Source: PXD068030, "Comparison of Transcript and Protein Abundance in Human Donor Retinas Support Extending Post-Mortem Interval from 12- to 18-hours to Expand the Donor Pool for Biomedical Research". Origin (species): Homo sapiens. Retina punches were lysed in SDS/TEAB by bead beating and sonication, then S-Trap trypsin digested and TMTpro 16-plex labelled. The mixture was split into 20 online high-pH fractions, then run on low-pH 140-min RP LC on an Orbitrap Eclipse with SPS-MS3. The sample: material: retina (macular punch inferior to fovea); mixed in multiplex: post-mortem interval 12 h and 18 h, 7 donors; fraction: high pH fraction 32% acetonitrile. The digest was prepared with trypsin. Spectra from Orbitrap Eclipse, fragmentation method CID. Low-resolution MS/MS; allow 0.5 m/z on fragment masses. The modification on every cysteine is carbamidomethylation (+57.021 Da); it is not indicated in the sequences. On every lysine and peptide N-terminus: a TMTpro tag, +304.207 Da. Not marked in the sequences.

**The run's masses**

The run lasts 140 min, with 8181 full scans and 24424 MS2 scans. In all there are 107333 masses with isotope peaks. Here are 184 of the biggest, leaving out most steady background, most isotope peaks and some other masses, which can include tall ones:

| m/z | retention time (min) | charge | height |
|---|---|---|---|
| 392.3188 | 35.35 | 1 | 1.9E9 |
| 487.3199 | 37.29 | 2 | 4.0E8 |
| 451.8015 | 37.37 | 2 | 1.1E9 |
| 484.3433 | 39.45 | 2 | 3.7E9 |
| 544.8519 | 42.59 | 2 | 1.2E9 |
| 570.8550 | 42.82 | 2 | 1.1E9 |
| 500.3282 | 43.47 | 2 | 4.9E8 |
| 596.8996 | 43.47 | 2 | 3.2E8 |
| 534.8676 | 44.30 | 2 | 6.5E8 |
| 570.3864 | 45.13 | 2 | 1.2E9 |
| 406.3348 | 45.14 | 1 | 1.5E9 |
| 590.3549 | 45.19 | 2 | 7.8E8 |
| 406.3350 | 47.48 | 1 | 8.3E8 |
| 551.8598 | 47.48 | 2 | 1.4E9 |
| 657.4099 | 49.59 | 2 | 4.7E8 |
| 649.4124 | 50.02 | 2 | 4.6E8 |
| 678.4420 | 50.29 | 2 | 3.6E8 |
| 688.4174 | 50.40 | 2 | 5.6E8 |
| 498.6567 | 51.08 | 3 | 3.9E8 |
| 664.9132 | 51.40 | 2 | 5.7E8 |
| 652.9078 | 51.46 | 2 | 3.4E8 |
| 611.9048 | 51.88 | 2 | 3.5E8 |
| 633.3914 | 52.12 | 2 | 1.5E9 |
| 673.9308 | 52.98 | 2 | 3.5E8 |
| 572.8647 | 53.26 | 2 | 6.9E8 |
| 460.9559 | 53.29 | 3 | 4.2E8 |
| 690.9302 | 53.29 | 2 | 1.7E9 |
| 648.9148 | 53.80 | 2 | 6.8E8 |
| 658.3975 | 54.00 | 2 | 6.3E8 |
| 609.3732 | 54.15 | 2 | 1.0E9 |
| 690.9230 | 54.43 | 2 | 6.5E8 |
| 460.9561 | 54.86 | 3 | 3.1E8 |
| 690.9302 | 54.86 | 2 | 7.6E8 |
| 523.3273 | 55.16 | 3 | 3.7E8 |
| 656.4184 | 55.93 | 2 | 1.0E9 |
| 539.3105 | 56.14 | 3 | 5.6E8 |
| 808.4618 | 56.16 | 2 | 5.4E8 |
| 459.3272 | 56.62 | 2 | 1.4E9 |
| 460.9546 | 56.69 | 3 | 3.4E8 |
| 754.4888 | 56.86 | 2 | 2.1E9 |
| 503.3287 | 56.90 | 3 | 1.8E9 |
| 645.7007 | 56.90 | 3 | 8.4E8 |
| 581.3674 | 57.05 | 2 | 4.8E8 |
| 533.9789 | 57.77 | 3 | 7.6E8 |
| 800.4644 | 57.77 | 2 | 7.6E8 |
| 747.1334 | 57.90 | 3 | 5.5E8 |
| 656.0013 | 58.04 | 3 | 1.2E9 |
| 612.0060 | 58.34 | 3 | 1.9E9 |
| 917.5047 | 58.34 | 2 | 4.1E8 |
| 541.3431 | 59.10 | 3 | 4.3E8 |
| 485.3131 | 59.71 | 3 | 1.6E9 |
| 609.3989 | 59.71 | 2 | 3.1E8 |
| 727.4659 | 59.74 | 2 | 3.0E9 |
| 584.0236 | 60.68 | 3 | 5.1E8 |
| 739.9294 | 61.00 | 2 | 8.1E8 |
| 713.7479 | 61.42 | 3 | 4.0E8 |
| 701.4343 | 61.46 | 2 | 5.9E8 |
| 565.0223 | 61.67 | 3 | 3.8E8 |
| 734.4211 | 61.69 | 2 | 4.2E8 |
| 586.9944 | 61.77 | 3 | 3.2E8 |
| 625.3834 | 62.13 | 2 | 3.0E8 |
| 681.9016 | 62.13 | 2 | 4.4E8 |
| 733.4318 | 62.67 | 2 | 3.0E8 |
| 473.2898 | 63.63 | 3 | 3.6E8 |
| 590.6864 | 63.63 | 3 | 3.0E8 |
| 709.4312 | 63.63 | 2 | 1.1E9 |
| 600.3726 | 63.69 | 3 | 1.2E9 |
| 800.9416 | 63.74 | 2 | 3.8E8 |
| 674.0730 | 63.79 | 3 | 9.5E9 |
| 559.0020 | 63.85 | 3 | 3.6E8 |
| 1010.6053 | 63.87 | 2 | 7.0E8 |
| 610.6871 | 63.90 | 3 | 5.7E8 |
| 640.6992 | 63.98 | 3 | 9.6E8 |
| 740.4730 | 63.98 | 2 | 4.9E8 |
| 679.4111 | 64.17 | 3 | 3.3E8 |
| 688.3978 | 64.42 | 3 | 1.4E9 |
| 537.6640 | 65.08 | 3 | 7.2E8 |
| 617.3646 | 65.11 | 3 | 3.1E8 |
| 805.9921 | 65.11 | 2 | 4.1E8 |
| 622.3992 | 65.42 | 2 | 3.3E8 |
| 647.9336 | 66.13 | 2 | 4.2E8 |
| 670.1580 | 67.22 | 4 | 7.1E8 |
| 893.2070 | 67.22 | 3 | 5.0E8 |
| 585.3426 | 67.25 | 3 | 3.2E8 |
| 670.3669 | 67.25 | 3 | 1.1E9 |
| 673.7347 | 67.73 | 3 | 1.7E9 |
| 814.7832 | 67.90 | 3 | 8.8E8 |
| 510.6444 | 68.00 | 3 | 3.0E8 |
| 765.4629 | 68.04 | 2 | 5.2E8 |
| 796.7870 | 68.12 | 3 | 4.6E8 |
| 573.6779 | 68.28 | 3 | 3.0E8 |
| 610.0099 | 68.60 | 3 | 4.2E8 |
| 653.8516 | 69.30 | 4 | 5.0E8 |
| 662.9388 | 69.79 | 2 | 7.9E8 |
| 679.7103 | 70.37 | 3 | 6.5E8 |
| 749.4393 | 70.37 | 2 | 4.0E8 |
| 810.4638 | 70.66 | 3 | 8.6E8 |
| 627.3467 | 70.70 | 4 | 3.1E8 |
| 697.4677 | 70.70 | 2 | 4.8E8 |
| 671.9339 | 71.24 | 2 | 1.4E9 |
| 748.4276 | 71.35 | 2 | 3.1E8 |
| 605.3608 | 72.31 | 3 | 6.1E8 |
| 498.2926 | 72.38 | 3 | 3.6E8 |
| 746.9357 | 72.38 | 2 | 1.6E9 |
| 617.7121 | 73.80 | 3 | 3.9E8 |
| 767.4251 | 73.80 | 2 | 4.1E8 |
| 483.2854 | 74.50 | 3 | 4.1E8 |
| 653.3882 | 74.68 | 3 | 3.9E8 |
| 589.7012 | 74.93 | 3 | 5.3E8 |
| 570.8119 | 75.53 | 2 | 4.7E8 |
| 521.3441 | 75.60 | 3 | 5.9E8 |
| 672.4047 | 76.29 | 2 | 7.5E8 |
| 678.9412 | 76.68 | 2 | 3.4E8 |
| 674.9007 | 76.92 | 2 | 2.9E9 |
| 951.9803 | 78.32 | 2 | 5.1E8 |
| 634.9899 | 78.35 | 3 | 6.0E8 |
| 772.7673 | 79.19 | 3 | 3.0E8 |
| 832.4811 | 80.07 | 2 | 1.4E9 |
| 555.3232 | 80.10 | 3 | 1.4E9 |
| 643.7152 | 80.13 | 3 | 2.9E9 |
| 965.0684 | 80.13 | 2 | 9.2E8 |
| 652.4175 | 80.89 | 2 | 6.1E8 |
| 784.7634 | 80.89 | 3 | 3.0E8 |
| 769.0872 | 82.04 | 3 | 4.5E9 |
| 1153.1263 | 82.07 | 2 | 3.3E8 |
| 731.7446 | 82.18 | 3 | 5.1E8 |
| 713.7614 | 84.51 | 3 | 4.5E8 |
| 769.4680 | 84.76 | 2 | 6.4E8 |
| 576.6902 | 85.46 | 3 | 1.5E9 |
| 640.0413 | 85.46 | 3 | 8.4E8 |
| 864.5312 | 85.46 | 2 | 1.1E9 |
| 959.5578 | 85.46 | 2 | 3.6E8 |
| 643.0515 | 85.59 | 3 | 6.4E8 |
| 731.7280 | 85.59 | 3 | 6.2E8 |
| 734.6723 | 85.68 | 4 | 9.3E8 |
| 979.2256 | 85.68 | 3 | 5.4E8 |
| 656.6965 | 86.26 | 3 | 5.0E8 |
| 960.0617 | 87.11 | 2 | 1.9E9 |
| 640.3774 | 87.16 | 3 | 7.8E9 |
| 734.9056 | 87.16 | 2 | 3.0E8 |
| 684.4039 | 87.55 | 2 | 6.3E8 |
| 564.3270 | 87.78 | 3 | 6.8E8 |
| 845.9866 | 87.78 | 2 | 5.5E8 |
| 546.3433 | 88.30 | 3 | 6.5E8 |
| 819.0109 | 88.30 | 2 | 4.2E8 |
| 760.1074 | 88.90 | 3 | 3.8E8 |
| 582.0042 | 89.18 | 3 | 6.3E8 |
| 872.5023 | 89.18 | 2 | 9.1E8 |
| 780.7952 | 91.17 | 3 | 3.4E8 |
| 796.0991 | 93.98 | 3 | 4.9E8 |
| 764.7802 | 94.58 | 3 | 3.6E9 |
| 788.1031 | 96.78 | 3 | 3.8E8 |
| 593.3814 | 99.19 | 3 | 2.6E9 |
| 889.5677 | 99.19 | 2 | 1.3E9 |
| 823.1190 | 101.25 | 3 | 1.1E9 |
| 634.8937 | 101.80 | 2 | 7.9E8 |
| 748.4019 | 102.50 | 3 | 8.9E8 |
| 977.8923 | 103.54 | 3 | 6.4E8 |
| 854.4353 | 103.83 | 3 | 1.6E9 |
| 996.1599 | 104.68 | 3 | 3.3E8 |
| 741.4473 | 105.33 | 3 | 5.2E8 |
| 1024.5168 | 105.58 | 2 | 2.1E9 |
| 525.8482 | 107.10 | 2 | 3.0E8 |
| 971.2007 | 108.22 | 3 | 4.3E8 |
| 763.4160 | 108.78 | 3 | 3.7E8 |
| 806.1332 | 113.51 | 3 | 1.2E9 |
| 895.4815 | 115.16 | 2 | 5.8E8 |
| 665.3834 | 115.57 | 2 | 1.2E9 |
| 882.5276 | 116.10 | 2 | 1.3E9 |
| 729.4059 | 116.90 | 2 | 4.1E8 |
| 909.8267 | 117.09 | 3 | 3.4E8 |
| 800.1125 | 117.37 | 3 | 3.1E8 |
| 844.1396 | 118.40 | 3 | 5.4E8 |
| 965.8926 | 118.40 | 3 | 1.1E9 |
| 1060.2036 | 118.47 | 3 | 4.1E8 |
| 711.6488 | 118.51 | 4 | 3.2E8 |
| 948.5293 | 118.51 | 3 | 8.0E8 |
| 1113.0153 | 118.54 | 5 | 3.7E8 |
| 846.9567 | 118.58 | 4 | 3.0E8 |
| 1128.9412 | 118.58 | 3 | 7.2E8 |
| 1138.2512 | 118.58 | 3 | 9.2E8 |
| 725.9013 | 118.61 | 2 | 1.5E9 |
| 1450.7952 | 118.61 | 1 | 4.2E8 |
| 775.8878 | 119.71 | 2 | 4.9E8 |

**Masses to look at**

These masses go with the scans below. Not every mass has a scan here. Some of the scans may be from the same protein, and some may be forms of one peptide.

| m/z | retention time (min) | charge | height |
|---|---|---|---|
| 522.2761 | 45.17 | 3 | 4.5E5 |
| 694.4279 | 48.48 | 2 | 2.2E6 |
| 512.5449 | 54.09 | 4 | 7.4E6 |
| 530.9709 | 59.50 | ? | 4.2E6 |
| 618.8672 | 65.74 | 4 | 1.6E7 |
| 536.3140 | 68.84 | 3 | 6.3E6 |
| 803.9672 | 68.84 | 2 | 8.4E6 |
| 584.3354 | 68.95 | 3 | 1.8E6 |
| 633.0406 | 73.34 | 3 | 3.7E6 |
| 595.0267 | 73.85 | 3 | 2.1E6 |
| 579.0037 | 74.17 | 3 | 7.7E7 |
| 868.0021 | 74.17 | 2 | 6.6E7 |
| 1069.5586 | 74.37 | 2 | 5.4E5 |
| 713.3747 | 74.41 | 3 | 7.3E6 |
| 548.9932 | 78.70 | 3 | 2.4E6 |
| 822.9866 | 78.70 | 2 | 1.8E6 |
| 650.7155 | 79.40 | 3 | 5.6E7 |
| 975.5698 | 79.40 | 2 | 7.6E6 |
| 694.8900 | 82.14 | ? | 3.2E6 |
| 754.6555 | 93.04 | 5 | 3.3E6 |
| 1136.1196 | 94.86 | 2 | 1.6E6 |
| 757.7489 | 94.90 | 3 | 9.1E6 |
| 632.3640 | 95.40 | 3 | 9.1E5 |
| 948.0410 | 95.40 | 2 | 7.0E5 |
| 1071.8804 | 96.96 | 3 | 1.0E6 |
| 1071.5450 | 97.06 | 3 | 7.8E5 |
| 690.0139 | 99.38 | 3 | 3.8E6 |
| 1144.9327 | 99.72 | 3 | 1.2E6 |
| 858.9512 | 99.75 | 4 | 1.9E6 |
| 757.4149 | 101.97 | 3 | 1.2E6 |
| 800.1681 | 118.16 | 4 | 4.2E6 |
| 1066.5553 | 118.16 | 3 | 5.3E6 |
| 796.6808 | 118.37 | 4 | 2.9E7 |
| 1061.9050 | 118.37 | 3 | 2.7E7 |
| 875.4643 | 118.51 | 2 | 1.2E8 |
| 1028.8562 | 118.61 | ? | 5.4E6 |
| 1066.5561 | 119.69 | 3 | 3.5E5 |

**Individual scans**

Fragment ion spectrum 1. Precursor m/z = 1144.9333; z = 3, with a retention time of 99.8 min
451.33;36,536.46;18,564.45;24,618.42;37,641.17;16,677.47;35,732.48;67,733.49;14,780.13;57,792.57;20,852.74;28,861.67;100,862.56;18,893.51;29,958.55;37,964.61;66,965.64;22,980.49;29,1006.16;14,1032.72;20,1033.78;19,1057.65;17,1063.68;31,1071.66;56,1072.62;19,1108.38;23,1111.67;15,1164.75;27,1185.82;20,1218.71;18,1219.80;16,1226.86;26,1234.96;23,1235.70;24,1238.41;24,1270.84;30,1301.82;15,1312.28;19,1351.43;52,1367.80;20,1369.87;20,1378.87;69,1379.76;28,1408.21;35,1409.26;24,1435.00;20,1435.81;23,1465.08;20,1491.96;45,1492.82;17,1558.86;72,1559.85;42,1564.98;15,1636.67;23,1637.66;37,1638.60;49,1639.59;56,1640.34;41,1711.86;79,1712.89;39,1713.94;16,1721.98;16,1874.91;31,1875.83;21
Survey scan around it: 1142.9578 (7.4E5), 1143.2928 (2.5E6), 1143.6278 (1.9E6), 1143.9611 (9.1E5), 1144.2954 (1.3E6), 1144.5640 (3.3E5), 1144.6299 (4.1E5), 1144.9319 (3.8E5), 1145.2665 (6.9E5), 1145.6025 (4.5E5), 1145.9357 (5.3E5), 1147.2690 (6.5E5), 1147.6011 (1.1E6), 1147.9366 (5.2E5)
Peak labels: [(451.33, "y1"), (536.46, "b7²⁺"), (564.45, "y2"), (618.42, "b3"), (677.47, "y3"), (732.48, "b4"), (733.49, "b4 13C"), (780.13, "y11²⁺"), (792.57, "y4"), (861.67, "y12²⁺"), (893.51, "y5"), (958.55, "b6"), (964.61, "y6"), (965.64, "y6 13C"), (1057.65, "b15-H2O²⁺"), (1063.68, "y7"), (1071.66, "b7"), (1072.62, "b7 13C"), (1108.38, "y16²⁺"), (1164.75, "y8"), (1185.82, "b17²⁺"), (1218.71, "b8"), (1219.80, "b8 13C"), (1234.96, "b18²⁺"), (1238.41, "y18²⁺"), (1270.84, "b19²⁺"), (1301.82, "y9"), (1312.28, "b20-H2O²⁺"), (1351.43, "y20²⁺"), (1369.87, "b21-H2O²⁺"), (1378.87, "b21²⁺ or b9"), (1408.21, "y21²⁺"), (1465.08, "y22²⁺"), (1491.96, "b23²⁺"), (1558.86, "y11"), (1559.85, "y11 13C"), (1711.86, "b12"), (1712.89, "b12 13C"), (1721.98, "y12"), (1874.91, "b13"), (1875.83, "b13 13C")]
Leading candidate: SLINPEIFCFADYPCHTVATDILK (high, 99%)
Source protein: CCR4-NOT transcription complex subunit 1 (CNOT1, A5YKK6)

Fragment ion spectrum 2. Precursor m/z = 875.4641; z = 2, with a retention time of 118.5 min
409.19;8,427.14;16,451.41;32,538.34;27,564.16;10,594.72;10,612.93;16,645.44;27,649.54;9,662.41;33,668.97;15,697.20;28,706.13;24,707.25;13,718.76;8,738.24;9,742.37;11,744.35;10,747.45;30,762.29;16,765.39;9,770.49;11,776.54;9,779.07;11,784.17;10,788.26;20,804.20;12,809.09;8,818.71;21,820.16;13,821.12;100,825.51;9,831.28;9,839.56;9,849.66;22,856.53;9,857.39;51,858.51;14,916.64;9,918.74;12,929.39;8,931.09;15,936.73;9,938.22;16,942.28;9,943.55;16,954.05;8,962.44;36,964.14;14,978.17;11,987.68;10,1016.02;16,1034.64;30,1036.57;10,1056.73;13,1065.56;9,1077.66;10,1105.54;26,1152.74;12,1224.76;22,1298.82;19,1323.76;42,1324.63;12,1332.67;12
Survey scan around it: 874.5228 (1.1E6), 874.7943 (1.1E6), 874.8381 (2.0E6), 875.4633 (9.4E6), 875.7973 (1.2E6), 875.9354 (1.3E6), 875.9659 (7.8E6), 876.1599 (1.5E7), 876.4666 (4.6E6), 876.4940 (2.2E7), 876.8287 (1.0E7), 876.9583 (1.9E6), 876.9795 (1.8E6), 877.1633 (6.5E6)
Peak labels: [(409.19, "y3-H2O"), (427.14, "y3"), (645.44, "b3"), (788.26, "y6"), (849.66, "b5"), (962.44, "b6"), (1077.66, "b7"), (1105.54, "y9"), (1224.76, "b8"), (1323.76, "b9"), (1324.63, "b9 13C"), (1332.67, "y11")]
Leading candidate: LQVGFIDFVCTF (high, 99%)
Source protein: Rod cGMP-specific 3',5'-cyclic phosphodiesterase subunit beta (PDE6B, P35913) (or a close relative)

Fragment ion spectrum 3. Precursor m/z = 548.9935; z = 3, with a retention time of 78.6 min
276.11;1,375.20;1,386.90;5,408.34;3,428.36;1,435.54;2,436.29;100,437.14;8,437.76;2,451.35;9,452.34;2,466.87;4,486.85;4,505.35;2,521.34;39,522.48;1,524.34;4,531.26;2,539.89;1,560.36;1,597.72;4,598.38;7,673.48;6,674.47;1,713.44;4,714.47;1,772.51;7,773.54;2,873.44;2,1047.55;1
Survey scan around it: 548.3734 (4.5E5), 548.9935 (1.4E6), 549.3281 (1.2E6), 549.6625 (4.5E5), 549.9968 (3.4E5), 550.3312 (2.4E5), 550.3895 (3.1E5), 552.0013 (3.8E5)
Peak labels: [(386.90, "b5²⁺"), (451.35, "y1"), (452.34, "y1 13C"), (466.87, "b6²⁺"), (486.85, "y5²⁺"), (524.34, "b7²⁺"), (560.36, "b3"), (597.72, "b8²⁺"), (598.38, "y2"), (673.48, "b4"), (674.47, "b4 13C"), (713.44, "y3"), (714.47, "y3 13C"), (772.51, "b5"), (773.54, "b5 13C"), (873.44, "y4"), (1047.55, "b7")]
Leading candidate: ALAIVCDFK (high, 99%)
Source protein: Serine/threonine-protein kinase MRCK alpha (CDC42BPA, Q5VT25)

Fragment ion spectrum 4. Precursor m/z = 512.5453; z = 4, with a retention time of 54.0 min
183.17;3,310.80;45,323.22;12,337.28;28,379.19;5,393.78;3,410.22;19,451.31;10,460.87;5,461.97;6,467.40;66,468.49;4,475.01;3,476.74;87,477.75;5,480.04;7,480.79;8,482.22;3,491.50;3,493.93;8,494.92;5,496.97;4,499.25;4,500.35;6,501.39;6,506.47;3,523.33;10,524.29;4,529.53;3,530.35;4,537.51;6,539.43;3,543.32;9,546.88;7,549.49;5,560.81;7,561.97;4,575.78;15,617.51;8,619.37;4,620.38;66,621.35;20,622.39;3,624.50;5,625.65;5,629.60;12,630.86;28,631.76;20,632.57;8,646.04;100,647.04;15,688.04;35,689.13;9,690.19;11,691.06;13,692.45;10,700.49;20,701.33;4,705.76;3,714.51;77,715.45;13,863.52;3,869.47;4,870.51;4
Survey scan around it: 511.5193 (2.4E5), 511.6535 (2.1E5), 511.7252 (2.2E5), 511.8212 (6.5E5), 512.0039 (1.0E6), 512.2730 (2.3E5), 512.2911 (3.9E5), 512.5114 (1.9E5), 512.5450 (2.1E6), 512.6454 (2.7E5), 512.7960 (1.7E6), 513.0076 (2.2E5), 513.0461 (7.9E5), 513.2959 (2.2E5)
Peak labels: -
Leading candidate: no confident match

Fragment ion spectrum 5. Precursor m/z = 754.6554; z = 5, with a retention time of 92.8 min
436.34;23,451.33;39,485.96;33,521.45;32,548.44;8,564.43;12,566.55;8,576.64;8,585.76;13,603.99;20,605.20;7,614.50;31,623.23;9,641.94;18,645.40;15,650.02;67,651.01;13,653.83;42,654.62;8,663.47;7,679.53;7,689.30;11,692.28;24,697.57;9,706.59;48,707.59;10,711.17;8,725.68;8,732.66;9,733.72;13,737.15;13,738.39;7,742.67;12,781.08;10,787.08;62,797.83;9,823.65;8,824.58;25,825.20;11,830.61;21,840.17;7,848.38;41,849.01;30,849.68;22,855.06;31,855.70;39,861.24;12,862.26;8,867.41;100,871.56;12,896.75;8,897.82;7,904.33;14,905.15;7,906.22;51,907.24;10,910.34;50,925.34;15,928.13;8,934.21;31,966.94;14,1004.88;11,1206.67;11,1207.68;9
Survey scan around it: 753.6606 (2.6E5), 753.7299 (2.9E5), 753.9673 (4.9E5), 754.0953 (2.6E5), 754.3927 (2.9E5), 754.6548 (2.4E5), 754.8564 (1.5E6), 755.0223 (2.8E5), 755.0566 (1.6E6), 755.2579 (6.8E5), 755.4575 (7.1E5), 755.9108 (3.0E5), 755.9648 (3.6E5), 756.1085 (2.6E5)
Peak labels: [(451.33, "y1"), (564.43, "y2"), (603.99, "y8²⁺"), (645.40, "b3"), (679.53, "y3"), (787.08, "y13³⁺"), (848.38, "y15³⁺ or y10²⁺"), (867.41, "y16³⁺"), (871.56, "b5"), (906.22, "y11²⁺"), (910.34, "y17³⁺"), (934.21, "y18³⁺"), (1004.88, "y20³⁺"), (1206.67, "y8"), (1207.68, "y8 13C")]
Leading candidate: LNIIIVAEGAIDKN[Deamidated]GKPITSEDIK (medium, 80%) / another sequence or form (very low, 20%)
Source protein: ATP-dependent 6-phosphofructokinase, muscle type (PFKM, P08237), if the peptide is right

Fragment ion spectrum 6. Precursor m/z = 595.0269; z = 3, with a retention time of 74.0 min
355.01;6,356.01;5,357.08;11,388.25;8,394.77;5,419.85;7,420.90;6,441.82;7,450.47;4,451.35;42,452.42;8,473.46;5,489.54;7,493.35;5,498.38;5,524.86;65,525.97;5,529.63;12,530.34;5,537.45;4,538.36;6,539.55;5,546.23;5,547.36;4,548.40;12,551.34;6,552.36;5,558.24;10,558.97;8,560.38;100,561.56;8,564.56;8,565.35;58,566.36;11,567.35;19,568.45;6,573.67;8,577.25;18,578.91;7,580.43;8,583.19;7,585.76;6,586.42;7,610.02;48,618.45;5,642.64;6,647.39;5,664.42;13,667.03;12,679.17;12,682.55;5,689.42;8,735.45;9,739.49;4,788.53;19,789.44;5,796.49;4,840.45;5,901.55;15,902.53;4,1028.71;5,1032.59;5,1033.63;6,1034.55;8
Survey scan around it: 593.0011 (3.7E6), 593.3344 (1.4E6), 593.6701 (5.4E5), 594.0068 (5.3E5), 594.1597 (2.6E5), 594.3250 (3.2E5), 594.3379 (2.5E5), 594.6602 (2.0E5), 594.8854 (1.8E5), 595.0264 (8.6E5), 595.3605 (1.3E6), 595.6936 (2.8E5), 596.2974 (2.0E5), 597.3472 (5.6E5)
Peak labels: [(394.77, "b5²⁺"), (441.82, "y5²⁺"), (451.35, "y1"), (452.42, "y1 13C"), (498.38, "y6²⁺"), (524.86, "b7²⁺"), (560.38, "b8²⁺"), (565.35, "y2"), (566.36, "y2 13C"), (610.02, "b9²⁺"), (618.45, "b3"), (647.39, "y3-NH3"), (664.42, "y3"), (667.03, "b10²⁺"), (682.55, "y10²⁺"), (689.42, "b4"), (735.45, "y4"), (788.53, "b5"), (789.44, "b5 13C"), (901.55, "b6"), (902.53, "b6 13C")]
Leading candidate: DVVAVIM[Oxidation]AVNK (high, 99%)
Source protein: Rod cGMP-specific 3',5'-cyclic phosphodiesterase subunit beta (PDE6B, P35913)

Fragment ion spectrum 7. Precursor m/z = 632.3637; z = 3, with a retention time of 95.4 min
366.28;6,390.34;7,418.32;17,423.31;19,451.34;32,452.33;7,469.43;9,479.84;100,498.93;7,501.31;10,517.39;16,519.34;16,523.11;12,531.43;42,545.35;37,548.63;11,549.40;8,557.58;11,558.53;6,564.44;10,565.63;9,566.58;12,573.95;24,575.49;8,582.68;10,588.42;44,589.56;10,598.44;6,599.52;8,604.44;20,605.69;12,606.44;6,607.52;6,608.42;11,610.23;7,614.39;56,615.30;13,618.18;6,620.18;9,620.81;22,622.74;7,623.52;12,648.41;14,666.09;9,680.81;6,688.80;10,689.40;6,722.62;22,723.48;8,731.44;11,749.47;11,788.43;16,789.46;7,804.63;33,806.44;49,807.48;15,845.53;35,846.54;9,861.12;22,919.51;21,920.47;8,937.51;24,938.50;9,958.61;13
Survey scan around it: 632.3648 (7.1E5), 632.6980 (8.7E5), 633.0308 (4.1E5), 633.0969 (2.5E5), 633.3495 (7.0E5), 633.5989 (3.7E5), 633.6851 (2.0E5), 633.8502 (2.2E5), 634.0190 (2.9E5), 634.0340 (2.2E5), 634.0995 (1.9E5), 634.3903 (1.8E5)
Peak labels: [(469.43, "y8²⁺"), (479.84, "b6²⁺"), (501.31, "y4"), (517.39, "b2"), (545.35, "b7²⁺"), (573.95, "b8²⁺ or y10-H2O²⁺"), (604.44, "a3"), (614.39, "b3-H2O"), (615.30, "b3-H2O 13C"), (648.41, "y5"), (731.44, "b4"), (749.47, "y6"), (804.63, "b12²⁺"), (806.44, "y7"), (807.48, "y7 13C"), (845.53, "b5"), (846.54, "b5 13C"), (861.12, "b13²⁺"), (937.51, "y8"), (938.50, "y8 13C"), (958.61, "b6")]
Leading candidate: VLDVNLMGTFNVIR (high, 99%)
Source protein: 3-hydroxyacyl-CoA dehydrogenase type-2 (HSD17B10, Q99714)

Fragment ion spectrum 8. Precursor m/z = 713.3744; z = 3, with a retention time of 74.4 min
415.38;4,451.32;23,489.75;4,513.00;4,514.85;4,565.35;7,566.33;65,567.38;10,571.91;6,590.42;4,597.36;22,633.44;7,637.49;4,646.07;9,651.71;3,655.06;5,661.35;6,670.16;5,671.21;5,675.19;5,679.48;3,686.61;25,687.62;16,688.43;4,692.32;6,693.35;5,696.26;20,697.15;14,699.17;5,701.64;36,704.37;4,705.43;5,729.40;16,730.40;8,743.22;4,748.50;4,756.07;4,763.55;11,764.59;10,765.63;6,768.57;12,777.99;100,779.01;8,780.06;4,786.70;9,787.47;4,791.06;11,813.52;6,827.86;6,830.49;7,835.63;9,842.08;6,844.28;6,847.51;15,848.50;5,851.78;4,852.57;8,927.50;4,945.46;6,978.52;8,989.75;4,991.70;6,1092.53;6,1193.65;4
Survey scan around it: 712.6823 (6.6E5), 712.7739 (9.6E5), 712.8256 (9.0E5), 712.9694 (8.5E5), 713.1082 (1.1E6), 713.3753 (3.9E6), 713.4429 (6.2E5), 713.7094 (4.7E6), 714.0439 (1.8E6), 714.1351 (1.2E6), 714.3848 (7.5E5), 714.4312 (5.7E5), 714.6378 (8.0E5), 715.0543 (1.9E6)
Peak labels: [(451.32, "y1"), (489.75, "b6²⁺"), (566.33, "y2"), (567.38, "y2 13C"), (597.36, "b8²⁺"), (633.44, "a3"), (646.07, "b9-H2O²⁺ or y8²⁺"), (661.35, "b3"), (696.26, "y9²⁺ or b10-H2O²⁺"), (705.43, "b10²⁺"), (729.40, "y3"), (748.50, "b4"), (777.99, "b11-H2O²⁺"), (786.70, "b11²⁺"), (830.49, "y4"), (835.63, "b12-H2O²⁺"), (847.51, "b5"), (848.50, "b5 13C"), (927.50, "y5-H2O"), (945.46, "y5"), (978.52, "b6"), (1092.53, "b7"), (1193.65, "b8")]
Leading candidate: LGWSVMNTDTYDK (high, 99%)
Source protein: Rod cGMP-specific 3',5'-cyclic phosphodiesterase subunit beta (PDE6B, P35913)

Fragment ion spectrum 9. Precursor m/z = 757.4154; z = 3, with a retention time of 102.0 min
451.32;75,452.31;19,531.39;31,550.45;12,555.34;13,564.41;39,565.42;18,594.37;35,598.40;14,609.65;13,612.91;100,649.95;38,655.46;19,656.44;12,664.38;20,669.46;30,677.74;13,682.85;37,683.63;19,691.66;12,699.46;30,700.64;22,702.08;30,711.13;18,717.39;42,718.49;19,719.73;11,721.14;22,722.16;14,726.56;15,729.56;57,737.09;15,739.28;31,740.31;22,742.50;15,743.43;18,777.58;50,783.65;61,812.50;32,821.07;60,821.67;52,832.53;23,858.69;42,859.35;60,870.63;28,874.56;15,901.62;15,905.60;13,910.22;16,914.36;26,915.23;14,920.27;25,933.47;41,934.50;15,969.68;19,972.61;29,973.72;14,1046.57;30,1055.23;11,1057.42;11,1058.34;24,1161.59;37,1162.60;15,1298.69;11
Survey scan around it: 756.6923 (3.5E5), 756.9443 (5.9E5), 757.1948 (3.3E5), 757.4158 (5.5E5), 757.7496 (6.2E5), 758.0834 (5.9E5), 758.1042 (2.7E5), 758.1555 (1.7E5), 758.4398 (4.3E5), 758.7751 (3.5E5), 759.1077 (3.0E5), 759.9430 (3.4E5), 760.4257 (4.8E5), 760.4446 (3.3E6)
Peak labels: [(531.39, "b2 or y5"), (555.34, "b7²⁺"), (612.91, "b8²⁺"), (649.95, "y11²⁺"), (669.46, "b9²⁺"), (699.46, "b4"), (711.13, "b10-H2O²⁺"), (717.39, "y6"), (718.49, "y6 13C"), (777.58, "b11²⁺"), (812.50, "b5"), (821.67, "y14²⁺"), (832.53, "y7"), (870.63, "b12²⁺ or y15²⁺"), (920.27, "b13²⁺"), (933.47, "y8"), (934.50, "y8 13C"), (969.68, "b14²⁺"), (972.61, "b6"), (973.72, "b6 13C"), (1046.57, "y9"), (1161.59, "y10"), (1162.60, "y10 13C"), (1298.69, "y11")]
Leading candidate: ILPALCHDITDWVVGTR (high, 99%)
Source protein: Dynein axonemal assembly factor 5 (DNAAF5, Q86Y56)

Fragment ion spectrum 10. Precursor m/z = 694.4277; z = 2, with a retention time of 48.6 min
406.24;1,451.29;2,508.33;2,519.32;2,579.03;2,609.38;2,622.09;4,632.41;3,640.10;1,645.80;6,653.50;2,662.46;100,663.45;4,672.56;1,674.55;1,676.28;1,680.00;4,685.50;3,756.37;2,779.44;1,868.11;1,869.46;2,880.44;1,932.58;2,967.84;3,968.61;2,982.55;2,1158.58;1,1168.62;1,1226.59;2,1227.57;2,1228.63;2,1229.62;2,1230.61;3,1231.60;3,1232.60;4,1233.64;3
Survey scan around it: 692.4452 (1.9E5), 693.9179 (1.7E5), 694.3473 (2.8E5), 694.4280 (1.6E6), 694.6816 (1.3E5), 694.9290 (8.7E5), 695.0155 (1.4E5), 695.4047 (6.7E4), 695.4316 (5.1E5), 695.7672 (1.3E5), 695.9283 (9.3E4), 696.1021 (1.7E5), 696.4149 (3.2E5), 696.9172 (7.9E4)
Peak labels: [(451.29, "y1"), (508.33, "y2"), (609.38, "y3"), (632.41, "b3"), (685.50, "prec-H2O²⁺"), (779.44, "b4"), (880.44, "b5")]
Leading candidate: TLLM[Oxidation]TGK (fairly high, 90%)
Source protein: Rod cGMP-specific 3',5'-cyclic phosphodiesterase subunit beta (PDE6B, P35913) (or a close relative)

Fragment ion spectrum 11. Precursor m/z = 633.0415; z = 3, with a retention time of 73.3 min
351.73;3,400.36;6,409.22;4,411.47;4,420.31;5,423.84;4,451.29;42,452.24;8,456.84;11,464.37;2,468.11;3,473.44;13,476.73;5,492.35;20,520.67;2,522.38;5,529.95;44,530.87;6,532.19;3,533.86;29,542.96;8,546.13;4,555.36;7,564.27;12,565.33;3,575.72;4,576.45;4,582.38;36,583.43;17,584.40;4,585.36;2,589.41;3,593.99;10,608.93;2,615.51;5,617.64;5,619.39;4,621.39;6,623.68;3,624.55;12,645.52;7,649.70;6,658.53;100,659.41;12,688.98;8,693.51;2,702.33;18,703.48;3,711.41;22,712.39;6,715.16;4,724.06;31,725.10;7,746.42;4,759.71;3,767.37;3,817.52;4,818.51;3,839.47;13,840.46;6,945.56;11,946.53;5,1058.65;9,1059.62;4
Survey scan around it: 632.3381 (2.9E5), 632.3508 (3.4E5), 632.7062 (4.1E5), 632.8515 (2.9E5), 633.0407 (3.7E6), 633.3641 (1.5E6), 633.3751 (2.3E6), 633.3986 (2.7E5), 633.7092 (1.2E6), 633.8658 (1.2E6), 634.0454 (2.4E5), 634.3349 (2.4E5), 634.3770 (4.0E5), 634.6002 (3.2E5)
Peak labels: [(451.29, "y1"), (452.24, "y1 13C"), (473.44, "b6²⁺"), (529.95, "b7²⁺"), (564.27, "y2-H2O"), (576.45, "y7²⁺"), (582.38, "y2"), (583.43, "y2 13C"), (593.99, "b8²⁺"), (645.52, "b3"), (658.53, "b9²⁺"), (711.41, "y3"), (712.39, "y3 13C"), (724.06, "b10²⁺"), (746.42, "b4"), (817.52, "b5"), (818.51, "b5 13C"), (839.47, "y4"), (840.46, "y4 13C"), (945.56, "b6"), (946.53, "b6 13C"), (1058.65, "b7"), (1059.62, "b7 13C")]
Leading candidate: NILTAQLQEMK (high, 99%)
Source protein: Golgin subfamily A member 1 (GOLGA1, Q92805)

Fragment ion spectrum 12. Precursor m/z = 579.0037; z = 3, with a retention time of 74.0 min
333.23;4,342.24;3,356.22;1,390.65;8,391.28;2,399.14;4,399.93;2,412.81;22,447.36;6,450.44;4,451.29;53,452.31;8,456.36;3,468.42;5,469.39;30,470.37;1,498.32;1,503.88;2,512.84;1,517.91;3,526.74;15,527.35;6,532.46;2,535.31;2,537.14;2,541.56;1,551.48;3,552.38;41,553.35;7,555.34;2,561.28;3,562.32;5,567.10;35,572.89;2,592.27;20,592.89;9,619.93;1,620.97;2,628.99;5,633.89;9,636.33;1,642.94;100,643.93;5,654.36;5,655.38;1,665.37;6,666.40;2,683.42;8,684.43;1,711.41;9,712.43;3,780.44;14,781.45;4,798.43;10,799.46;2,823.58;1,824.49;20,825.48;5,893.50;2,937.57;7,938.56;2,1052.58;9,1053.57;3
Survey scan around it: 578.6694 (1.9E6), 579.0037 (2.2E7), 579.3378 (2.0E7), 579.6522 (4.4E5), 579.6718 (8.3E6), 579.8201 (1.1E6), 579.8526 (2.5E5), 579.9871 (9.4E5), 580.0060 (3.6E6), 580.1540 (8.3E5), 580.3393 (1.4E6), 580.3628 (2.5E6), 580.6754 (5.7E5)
Peak labels: [(342.24, "y3²⁺"), (412.81, "b5²⁺"), (451.29, "y1"), (452.31, "y1 13C"), (456.36, "y5²⁺"), (468.42, "b1"), (469.39, "b6²⁺"), (517.91, "b7-H2O²⁺"), (526.74, "b7²⁺"), (552.38, "y2"), (553.35, "y2 13C"), (592.27, "b8²⁺"), (633.89, "b9-H2O²⁺"), (642.94, "b9²⁺"), (654.36, "b3"), (655.38, "b3 13C"), (665.37, "y3-H2O"), (666.40, "y3-H2O 13C"), (683.42, "y3"), (684.43, "y3 13C"), (711.41, "b4"), (712.43, "b4 13C"), (780.44, "y4-H2O"), (798.43, "y4"), (799.46, "y4 13C"), (824.49, "b5"), (825.48, "b5 13C"), (937.57, "b6"), (938.56, "b6 13C"), (1052.58, "b7"), (1053.57, "b7 13C")]
Leading candidate: YSVGLLDMTK (high, 99%)
Source protein: Rod cGMP-specific 3',5'-cyclic phosphodiesterase subunit beta (PDE6B, P35913) (or a close relative)

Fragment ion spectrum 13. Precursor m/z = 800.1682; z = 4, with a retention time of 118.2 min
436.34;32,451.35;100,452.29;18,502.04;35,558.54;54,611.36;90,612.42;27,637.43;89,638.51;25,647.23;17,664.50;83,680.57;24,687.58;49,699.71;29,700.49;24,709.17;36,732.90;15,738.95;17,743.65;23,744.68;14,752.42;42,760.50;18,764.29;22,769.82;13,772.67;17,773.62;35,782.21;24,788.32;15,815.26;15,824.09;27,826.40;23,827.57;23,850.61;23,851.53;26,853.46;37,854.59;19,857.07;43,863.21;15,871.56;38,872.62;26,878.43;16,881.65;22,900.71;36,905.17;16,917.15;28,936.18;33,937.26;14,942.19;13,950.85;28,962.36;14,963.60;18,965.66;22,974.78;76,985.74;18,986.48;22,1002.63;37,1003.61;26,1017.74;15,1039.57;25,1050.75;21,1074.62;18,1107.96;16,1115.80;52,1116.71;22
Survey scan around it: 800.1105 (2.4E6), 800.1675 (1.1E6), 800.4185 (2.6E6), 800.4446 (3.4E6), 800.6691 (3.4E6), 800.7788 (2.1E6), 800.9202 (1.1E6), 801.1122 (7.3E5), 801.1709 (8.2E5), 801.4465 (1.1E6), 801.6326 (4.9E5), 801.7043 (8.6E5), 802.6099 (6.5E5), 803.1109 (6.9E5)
Peak labels: [(451.35, "y1"), (611.36, "y2"), (612.42, "y2 13C"), (680.57, "b3"), (743.65, "b11²⁺"), (850.61, "b5"), (857.07, "y11²⁺"), (900.71, "y12²⁺"), (936.18, "y13²⁺"), (963.60, "b6"), (1017.74, "y14²⁺"), (1050.75, "b16²⁺ or b7"), (1074.62, "y15²⁺")]
Leading candidate: FVELGLSNYASWEVAEICTLCK (high, 99%)
Source protein: Aflatoxin B1 aldehyde reductase member 2 (AKR7A2, O43488)

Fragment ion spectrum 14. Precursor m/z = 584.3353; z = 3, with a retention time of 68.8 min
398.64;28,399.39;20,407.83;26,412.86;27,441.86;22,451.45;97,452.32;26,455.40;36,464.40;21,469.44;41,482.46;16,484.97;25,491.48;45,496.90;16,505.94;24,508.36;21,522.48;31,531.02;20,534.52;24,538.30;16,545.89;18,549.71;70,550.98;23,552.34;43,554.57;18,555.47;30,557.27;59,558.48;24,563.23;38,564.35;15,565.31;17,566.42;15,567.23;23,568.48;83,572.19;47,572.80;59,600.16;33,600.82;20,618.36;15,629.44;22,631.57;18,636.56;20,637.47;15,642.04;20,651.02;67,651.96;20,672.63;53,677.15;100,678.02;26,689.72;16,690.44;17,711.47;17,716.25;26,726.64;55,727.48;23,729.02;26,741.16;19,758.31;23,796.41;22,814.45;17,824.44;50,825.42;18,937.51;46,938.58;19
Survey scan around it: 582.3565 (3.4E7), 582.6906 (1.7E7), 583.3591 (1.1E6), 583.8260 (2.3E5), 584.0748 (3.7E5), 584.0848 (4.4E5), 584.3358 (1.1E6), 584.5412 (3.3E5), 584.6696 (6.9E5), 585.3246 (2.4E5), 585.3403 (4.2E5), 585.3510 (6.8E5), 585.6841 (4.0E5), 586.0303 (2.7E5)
Relative to scan 12, the neutral mass is about 15.99 Da heavier. Shared peaks include that scan's b4, b5, b5²⁺, b6, b6²⁺, y1 and y2. Shifted by that mass, divided by the ion's charge: scan 12's b8²⁺ to 600.16, b9²⁺ to 651.02, y4 to 814.45, y5²⁺ to 464.40.
Peak labels: [(412.86, "b5²⁺"), (451.45, "y1"), (452.32, "y1 13C"), (464.40, "y5²⁺"), (469.44, "b6²⁺"), (549.71, "y7²⁺"), (552.34, "y2"), (600.16, "b8²⁺"), (651.02, "b9²⁺"), (711.47, "b4"), (796.41, "y4-H2O"), (814.45, "y4"), (824.44, "b5"), (825.42, "b5 13C"), (937.51, "b6"), (938.58, "b6 13C")]
Leading candidate: YSVGLLDM[Oxidation]TK (high, 99%)
Source protein: Rod cGMP-specific 3',5'-cyclic phosphodiesterase subunit beta (PDE6B, P35913) (or a close relative)

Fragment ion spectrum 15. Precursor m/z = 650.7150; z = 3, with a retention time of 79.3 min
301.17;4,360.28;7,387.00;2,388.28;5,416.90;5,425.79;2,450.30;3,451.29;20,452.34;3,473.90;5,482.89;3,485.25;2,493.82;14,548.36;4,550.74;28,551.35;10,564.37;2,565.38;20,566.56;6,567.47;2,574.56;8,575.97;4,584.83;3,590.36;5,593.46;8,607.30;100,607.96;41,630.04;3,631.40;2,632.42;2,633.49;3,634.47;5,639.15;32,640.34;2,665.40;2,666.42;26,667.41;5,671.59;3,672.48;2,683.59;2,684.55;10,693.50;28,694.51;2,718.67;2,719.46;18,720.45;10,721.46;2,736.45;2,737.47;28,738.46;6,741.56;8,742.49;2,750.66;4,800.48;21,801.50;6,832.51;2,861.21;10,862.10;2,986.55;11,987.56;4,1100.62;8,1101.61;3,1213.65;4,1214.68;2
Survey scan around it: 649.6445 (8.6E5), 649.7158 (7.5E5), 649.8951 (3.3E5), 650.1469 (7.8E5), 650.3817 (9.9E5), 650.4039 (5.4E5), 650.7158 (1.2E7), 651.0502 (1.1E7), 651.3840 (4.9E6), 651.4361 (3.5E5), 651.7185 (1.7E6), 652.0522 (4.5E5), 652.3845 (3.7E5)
Peak labels: [(451.29, "y1"), (452.34, "y1 13C"), (482.89, "y6²⁺"), (493.82, "b6²⁺"), (548.36, "y2-NH3"), (550.74, "b7²⁺"), (565.38, "y2"), (566.56, "y2 13C"), (575.97, "y7²⁺"), (590.36, "b3"), (607.30, "b8²⁺"), (632.42, "y8²⁺"), (666.42, "y3"), (667.41, "y3 13C"), (684.55, "b10-H2O²⁺"), (693.50, "b10²⁺"), (719.46, "y4-H2O"), (737.47, "y4"), (741.56, "b11-H2O²⁺"), (750.66, "b11²⁺"), (800.48, "b5"), (801.50, "b5 13C"), (986.55, "b6"), (987.56, "b6 13C"), (1100.62, "b7"), (1101.61, "b7 13C"), (1213.65, "b8"), (1214.68, "b8 13C")]
Leading candidate: GIDPIWNIATNK (high, 99%)
Source protein: V-type proton ATPase 116 kDa subunit a 1 (ATP6V0A1, Q93050)

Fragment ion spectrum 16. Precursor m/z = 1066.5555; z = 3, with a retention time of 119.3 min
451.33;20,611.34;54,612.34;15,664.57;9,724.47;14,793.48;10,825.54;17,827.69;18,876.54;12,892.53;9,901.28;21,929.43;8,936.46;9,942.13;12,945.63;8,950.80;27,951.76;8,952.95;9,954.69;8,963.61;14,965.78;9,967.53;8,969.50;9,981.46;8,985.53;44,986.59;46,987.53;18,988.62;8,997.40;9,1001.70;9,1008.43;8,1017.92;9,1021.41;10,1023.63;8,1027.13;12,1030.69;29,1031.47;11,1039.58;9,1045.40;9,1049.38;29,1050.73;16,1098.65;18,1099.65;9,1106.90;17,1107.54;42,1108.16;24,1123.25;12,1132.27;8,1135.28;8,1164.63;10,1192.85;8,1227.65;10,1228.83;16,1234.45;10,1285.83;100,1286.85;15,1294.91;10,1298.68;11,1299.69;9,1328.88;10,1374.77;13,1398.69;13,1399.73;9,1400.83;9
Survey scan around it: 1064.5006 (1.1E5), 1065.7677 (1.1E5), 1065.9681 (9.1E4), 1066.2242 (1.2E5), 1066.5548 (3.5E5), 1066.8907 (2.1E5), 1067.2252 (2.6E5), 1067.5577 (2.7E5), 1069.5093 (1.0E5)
Same neutral mass as scan 13, at another charge. Shared peaks include that scan's b6, y1, y2 and y13²⁺.
Peak labels: [(451.33, "y1"), (611.34, "y2"), (612.34, "y2 13C"), (724.47, "y3"), (793.48, "b4"), (825.54, "y4"), (827.69, "b12-H2O²⁺"), (901.28, "b13²⁺"), (936.46, "y13²⁺"), (945.63, "b6-H2O"), (950.80, "b14²⁺"), (963.61, "b6"), (967.53, "y5-H2O"), (985.53, "y5"), (1008.43, "y14-H2O²⁺"), (1050.73, "b7 or b16²⁺"), (1098.65, "y6"), (1099.65, "y6 13C"), (1107.54, "b17²⁺"), (1164.63, "b8"), (1227.65, "y7"), (1228.83, "b19-H2O²⁺"), (1298.68, "y8"), (1299.69, "y8 13C"), (1398.69, "b10"), (1399.73, "b10 13C")]
Leading candidate: FVELGLSNYASWEVAEICTLCK (high, 99%)
Source protein: Aflatoxin B1 aldehyde reductase member 2 (AKR7A2, O43488)

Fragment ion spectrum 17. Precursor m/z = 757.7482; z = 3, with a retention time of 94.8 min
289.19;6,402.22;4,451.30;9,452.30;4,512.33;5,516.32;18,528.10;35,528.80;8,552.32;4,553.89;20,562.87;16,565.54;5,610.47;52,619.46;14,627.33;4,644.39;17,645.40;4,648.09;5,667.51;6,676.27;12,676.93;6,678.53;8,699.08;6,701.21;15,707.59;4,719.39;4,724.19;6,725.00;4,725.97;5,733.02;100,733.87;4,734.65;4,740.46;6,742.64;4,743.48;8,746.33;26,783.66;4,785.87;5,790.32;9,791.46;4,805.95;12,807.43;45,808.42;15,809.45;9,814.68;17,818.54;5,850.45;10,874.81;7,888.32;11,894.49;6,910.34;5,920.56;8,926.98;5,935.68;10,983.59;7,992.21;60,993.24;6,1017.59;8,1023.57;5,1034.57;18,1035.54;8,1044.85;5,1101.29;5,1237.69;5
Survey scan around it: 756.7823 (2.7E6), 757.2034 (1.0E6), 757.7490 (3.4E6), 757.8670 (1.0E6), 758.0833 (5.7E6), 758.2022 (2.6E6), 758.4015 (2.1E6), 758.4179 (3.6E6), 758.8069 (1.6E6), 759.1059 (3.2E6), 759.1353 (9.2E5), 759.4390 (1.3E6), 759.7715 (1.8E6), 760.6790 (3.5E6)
Peak labels: [(289.19, "y2"), (402.22, "y3"), (516.32, "y4"), (562.87, "b7²⁺"), (610.47, "b8-H2O²⁺"), (619.46, "b8²⁺"), (627.33, "y5-NH3"), (644.39, "y5"), (645.40, "y5 13C"), (667.51, "b9-H2O²⁺"), (676.27, "b9²⁺"), (678.53, "b3"), (733.02, "b10²⁺"), (790.32, "y6-NH3"), (791.46, "y6-NH3 13C"), (807.43, "y6"), (808.42, "y6 13C"), (814.68, "b11²⁺"), (894.49, "b5"), (920.56, "y7"), (935.68, "b13²⁺"), (992.21, "b14²⁺"), (1017.59, "y8-NH3"), (1023.57, "b6"), (1034.57, "y8"), (1035.54, "y8 13C"), (1237.69, "b8")]
Leading candidate: FLLSEETLNIYQNLNR (high, 99%)
Source protein: Rod cGMP-specific 3',5'-cyclic phosphodiesterase subunit beta (PDE6B, P35913)

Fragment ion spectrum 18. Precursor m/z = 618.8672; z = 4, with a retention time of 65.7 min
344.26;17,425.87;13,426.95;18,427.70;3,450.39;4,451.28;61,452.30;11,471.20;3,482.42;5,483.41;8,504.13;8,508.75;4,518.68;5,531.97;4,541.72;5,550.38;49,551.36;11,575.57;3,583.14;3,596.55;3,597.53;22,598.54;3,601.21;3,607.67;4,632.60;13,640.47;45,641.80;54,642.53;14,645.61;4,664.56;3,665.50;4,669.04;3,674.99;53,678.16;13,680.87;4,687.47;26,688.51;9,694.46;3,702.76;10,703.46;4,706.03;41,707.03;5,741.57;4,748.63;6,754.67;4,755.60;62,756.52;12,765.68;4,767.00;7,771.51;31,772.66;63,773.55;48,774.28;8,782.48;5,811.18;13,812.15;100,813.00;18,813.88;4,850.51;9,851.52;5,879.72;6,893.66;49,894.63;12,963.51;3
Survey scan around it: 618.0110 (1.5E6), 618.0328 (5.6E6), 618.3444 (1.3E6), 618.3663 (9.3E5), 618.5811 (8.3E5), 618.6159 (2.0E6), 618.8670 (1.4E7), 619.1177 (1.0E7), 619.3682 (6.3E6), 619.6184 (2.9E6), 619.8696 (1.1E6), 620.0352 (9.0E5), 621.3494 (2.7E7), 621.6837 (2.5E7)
Peak labels: [(344.26, "y3²⁺"), (425.87, "y4²⁺"), (426.95, "b2²⁺"), (451.28, "y1"), (452.30, "y1 13C"), (531.97, "y6²⁺"), (550.38, "y2"), (551.36, "y2 13C"), (597.53, "y7²⁺"), (640.47, "b6²⁺"), (641.80, "b11³⁺"), (674.99, "b12³⁺"), (687.47, "y3"), (688.51, "y3 13C"), (706.03, "b7²⁺"), (755.60, "b8²⁺"), (811.18, "y11²⁺"), (812.15, "b9²⁺"), (850.51, "y4"), (851.52, "y4 13C"), (893.66, "b10²⁺"), (963.51, "y5")]
Leading candidate: KDIAQDMVLYHVK (high, 99%)
Source protein: Rod cGMP-specific 3',5'-cyclic phosphodiesterase subunit beta (PDE6B, P35913)

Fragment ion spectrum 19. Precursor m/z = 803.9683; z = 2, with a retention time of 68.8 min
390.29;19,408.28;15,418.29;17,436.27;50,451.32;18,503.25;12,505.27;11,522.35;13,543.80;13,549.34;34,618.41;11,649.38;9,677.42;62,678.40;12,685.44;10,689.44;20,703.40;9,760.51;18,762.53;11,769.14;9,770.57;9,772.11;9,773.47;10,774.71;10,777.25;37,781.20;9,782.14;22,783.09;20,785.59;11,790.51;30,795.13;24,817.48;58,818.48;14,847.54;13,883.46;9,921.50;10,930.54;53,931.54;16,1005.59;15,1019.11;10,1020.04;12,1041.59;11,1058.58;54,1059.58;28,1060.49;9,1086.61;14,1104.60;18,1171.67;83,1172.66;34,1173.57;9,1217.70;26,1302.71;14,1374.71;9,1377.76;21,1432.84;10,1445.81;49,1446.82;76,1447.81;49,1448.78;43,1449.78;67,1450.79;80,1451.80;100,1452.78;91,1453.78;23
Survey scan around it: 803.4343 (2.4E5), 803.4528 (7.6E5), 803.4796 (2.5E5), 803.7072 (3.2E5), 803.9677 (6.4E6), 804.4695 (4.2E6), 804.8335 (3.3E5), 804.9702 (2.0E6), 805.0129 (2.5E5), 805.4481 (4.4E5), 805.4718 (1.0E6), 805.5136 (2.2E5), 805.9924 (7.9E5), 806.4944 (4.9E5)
Peak labels: [(390.29, "y4"), (408.28, "a1"), (436.27, "b1"), (503.25, "y5"), (549.34, "b2"), (649.38, "a3"), (677.42, "b3"), (678.40, "b3 13C"), (685.44, "y7-H2O"), (703.40, "y7"), (760.51, "y8"), (762.53, "a4"), (773.47, "b4-NH3"), (790.51, "b4"), (795.13, "prec-H2O²⁺"), (817.48, "y9"), (818.48, "y9 13C"), (847.54, "b5"), (930.54, "y10"), (931.54, "y10 13C"), (1005.59, "b7"), (1041.59, "y11-NH3"), (1058.58, "y11"), (1059.58, "y11 13C"), (1086.61, "b8-H2O"), (1104.60, "b8"), (1171.67, "y12"), (1172.66, "y12 13C"), (1217.70, "b9"), (1432.84, "b12")]
Leading candidate: MLQLGGTVIGSAR (high, 99%)
Source protein: ATP-dependent 6-phosphofructokinase, muscle type (PFKM, P08237)

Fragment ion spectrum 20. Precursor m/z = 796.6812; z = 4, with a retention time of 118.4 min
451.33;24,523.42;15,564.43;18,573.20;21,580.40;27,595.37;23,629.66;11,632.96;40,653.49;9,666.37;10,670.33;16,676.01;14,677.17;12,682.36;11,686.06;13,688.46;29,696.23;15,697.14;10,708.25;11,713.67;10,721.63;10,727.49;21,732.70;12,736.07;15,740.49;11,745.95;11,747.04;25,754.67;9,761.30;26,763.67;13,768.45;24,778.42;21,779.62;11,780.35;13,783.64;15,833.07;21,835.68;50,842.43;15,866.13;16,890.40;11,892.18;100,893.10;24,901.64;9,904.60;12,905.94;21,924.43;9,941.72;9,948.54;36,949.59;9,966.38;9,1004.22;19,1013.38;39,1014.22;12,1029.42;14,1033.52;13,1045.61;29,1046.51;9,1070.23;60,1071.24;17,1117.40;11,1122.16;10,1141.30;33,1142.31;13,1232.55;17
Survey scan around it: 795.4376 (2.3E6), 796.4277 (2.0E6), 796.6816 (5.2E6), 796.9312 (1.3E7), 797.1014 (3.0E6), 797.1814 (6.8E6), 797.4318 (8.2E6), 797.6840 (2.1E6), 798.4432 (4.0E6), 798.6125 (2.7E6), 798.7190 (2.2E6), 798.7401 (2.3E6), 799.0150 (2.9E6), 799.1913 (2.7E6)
Peak labels: [(573.20, "y5"), (688.46, "y6"), (736.07, "b11²⁺"), (740.49, "b5-H2O"), (835.68, "b13²⁺"), (892.18, "b14²⁺"), (948.54, "y8"), (949.59, "y8 13C"), (1013.38, "b16²⁺"), (1045.61, "y9"), (1046.51, "y9 13C"), (1070.23, "b17²⁺")]
Leading candidate: LGDPAEYAHLVQAIIENPFLN[Deamidated]GEVIR (fairly high, 85%) / another sequence or form (very low, 15%)
Source protein: 3-hydroxyacyl-CoA dehydrogenase type-2 (HSD17B10, Q99714)

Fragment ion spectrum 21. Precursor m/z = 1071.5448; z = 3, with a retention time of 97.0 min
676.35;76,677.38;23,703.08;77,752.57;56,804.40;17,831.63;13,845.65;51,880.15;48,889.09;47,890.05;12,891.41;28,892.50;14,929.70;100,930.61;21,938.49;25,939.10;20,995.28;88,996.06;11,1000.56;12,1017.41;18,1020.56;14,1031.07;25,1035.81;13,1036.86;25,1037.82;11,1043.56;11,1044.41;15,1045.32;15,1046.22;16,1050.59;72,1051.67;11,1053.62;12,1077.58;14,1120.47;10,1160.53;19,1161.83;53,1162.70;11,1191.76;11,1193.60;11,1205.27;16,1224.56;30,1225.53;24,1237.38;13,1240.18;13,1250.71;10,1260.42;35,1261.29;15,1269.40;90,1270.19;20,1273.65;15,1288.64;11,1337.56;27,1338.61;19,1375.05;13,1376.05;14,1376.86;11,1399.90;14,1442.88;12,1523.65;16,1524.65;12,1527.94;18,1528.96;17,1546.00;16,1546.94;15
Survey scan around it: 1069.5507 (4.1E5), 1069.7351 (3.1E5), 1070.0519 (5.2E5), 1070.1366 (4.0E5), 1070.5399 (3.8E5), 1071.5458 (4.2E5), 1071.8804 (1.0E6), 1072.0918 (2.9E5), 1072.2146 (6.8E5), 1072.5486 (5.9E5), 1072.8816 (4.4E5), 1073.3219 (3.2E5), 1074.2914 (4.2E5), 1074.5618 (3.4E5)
Peak labels: [(676.35, "y6"), (677.38, "y6 13C"), (703.08, "b6²⁺"), (752.57, "b7²⁺"), (804.40, "y7"), (845.65, "b8²⁺"), (889.09, "b9²⁺"), (891.41, "y8"), (892.50, "y8 13C"), (938.49, "b10²⁺"), (995.28, "b11²⁺"), (1020.56, "y9"), (1077.58, "y10"), (1161.83, "b14²⁺"), (1205.27, "b15²⁺"), (1224.56, "y11"), (1225.53, "y11 13C"), (1269.40, "b16²⁺"), (1337.56, "y12"), (1338.61, "y12 13C"), (1442.88, "b19²⁺"), (1523.65, "y14"), (1524.65, "y14 13C")]
Leading candidate: EKEFFDVWSVLM[Oxidation]GESQPYSGPR (high, 99%)
Source protein: Rod cGMP-specific 3',5'-cyclic phosphodiesterase subunit beta (PDE6B, P35913)

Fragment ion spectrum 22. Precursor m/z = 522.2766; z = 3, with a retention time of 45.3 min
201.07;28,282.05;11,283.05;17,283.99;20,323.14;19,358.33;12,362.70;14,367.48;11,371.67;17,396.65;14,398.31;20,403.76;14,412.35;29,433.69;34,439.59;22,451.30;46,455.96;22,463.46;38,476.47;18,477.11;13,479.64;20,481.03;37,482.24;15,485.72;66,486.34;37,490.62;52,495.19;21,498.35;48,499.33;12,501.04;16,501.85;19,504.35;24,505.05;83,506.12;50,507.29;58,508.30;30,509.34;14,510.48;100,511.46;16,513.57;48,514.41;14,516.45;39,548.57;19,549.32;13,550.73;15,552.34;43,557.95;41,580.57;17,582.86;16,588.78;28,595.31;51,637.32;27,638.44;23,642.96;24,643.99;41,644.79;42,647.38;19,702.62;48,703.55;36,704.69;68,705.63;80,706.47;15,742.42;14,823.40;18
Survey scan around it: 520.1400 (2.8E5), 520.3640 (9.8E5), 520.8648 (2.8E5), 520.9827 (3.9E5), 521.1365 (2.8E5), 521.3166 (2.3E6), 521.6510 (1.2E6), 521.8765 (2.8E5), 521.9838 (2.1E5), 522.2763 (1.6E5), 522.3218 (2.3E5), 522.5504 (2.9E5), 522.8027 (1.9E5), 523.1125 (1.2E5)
Peak labels: [(371.67, "y4²⁺"), (412.35, "b4²⁺"), (451.30, "y1"), (485.72, "b5²⁺"), (495.19, "a2"), (516.45, "prec-H2O³⁺"), (557.95, "b7²⁺"), (595.31, "y3"), (637.32, "b3"), (742.42, "y4"), (823.40, "b4")]
Leading candidate: AM[Oxidation]NWM[Oxidation]SGK (fairly high, 95%)
Source protein: ATP-dependent 6-phosphofructokinase, muscle type (PFKM, P08237)

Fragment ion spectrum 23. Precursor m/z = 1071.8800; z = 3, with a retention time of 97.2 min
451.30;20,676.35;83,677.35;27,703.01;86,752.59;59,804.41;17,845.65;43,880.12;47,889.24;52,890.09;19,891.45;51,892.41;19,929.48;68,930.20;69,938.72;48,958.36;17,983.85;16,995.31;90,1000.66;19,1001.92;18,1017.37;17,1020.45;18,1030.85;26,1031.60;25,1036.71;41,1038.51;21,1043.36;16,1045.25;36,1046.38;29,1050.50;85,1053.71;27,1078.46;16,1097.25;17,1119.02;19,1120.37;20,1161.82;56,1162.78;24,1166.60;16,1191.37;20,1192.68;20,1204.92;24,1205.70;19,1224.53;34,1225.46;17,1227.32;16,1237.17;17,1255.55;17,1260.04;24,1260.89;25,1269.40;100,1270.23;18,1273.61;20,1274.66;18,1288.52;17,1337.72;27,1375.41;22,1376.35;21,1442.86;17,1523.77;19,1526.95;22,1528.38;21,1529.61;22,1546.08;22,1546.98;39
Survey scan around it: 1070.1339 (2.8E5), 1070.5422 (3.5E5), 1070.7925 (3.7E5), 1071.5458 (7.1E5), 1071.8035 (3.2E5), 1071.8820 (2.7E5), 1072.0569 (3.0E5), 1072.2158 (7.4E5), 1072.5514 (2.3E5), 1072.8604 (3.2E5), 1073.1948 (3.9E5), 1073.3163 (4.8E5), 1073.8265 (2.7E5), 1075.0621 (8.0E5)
Peak labels: [(676.35, "y6"), (677.35, "y6 13C"), (703.01, "b6²⁺"), (752.59, "b7²⁺"), (804.41, "y7"), (845.65, "b8²⁺"), (889.24, "b9²⁺"), (891.45, "y8"), (892.41, "y8 13C"), (938.72, "b10²⁺"), (995.31, "b11²⁺"), (1020.45, "y9"), (1097.25, "b13²⁺"), (1161.82, "b14²⁺"), (1224.53, "y11"), (1225.46, "y11 13C"), (1269.40, "b16²⁺"), (1337.72, "y12"), (1442.86, "b19²⁺"), (1523.77, "y14")]
Leading candidate: EKEFFDVWSVLM[Oxidation]GESQPYSGPR at M+1 (high, 99%)
Source protein: Rod cGMP-specific 3',5'-cyclic phosphodiesterase subunit beta (PDE6B, P35913)

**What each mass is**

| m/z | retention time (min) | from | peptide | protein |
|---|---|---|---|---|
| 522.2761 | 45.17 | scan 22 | AM[Oxidation]NWM[Oxidation]SGK | PFKM |
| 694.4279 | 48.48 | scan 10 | TLLM[Oxidation]TGK | PDE6B (or a close relative) |
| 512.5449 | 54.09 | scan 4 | unlabelled | - |
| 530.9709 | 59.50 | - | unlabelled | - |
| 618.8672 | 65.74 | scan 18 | KDIAQDMVLYHVK | PDE6B |
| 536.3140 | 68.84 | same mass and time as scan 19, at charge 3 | MLQLGGTVIGSAR | PFKM |
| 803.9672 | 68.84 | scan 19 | MLQLGGTVIGSAR | PFKM |
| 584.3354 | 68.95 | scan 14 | YSVGLLDM[Oxidation]TK | PDE6B (or a close relative) |
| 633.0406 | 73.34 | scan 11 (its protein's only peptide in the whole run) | NILTAQLQEMK | GOLGA1 (rests on one peptide) |
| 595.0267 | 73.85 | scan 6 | DVVAVIM[Oxidation]AVNK | PDE6B |
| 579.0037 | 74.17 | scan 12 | YSVGLLDMTK | PDE6B (or a close relative) |
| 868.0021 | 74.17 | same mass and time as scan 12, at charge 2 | YSVGLLDMTK | PDE6B (or a close relative) |
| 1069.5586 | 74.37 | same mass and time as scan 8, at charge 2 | LGWSVMNTDTYDK | PDE6B |
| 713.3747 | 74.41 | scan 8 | LGWSVMNTDTYDK | PDE6B |
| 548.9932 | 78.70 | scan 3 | ALAIVCDFK | CDC42BPA |
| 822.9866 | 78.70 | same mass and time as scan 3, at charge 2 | ALAIVCDFK | CDC42BPA |
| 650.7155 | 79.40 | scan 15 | GIDPIWNIATNK | ATP6V0A1 |
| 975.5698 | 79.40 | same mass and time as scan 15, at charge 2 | GIDPIWNIATNK | ATP6V0A1 |
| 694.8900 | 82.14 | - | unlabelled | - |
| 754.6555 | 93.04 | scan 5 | LNIIIVAEGAIDKN[Deamidated]GKPITSEDIK (uncertain) | PFKM, if the peptide is right |
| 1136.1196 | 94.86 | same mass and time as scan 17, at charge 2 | FLLSEETLNIYQNLNR | PDE6B |
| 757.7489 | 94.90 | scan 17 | FLLSEETLNIYQNLNR | PDE6B |
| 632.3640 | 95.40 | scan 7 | VLDVNLMGTFNVIR | HSD17B10 |
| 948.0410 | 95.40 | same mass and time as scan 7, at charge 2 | VLDVNLMGTFNVIR | HSD17B10 |
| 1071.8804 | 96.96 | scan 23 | EKEFFDVWSVLM[Oxidation]GESQPYSGPR at M+1 | PDE6B |
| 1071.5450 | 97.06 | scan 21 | EKEFFDVWSVLM[Oxidation]GESQPYSGPR | PDE6B |
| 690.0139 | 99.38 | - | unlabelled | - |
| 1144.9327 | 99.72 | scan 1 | SLINPEIFCFADYPCHTVATDILK | CNOT1 |
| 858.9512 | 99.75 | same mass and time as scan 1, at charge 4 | SLINPEIFCFADYPCHTVATDILK | CNOT1 |
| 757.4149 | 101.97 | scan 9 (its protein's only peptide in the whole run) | ILPALCHDITDWVVGTR | DNAAF5 (rests on one peptide) |
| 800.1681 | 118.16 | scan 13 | FVELGLSNYASWEVAEICTLCK | AKR7A2 |
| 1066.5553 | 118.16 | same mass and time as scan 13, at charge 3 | FVELGLSNYASWEVAEICTLCK | AKR7A2 |
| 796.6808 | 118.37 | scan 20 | LGDPAEYAHLVQAIIENPFLN[Deamidated]GEVIR | HSD17B10 |
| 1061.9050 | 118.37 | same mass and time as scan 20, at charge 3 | LGDPAEYAHLVQAIIENPFLN[Deamidated]GEVIR | HSD17B10 |
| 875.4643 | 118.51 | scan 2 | LQVGFIDFVCTF | PDE6B (or a close relative) |
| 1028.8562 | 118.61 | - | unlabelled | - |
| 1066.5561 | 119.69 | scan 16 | FVELGLSNYASWEVAEICTLCK | AKR7A2 |

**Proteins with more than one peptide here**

- Scans 2, 6, 8, 10, 12, 14, 17, 18, 21 and 23: 8 peptides of Rod cGMP-specific 3',5'-cyclic phosphodiesterase subunit beta (PDE6B, P35913). These scans cover residues 185-195, 273-304, 425-437, 445-457, 571-577, 635-650 and 770-781 of its 854 residues. 3 of the peptides could also come from a close relative.
- Scans 7 and 20: 2 peptides of 3-hydroxyacyl-CoA dehydrogenase type-2 (HSD17B10, Q99714). These scans cover residues 117-130 and 227-252 of its 261 residues.
- Scans 19 and 22: 2 peptides of ATP-dependent 6-phosphofructokinase, muscle type (PFKM, P08237). These scans cover residues 76-88 and 683-690 of its 780 residues. Scan 5 may belong here too.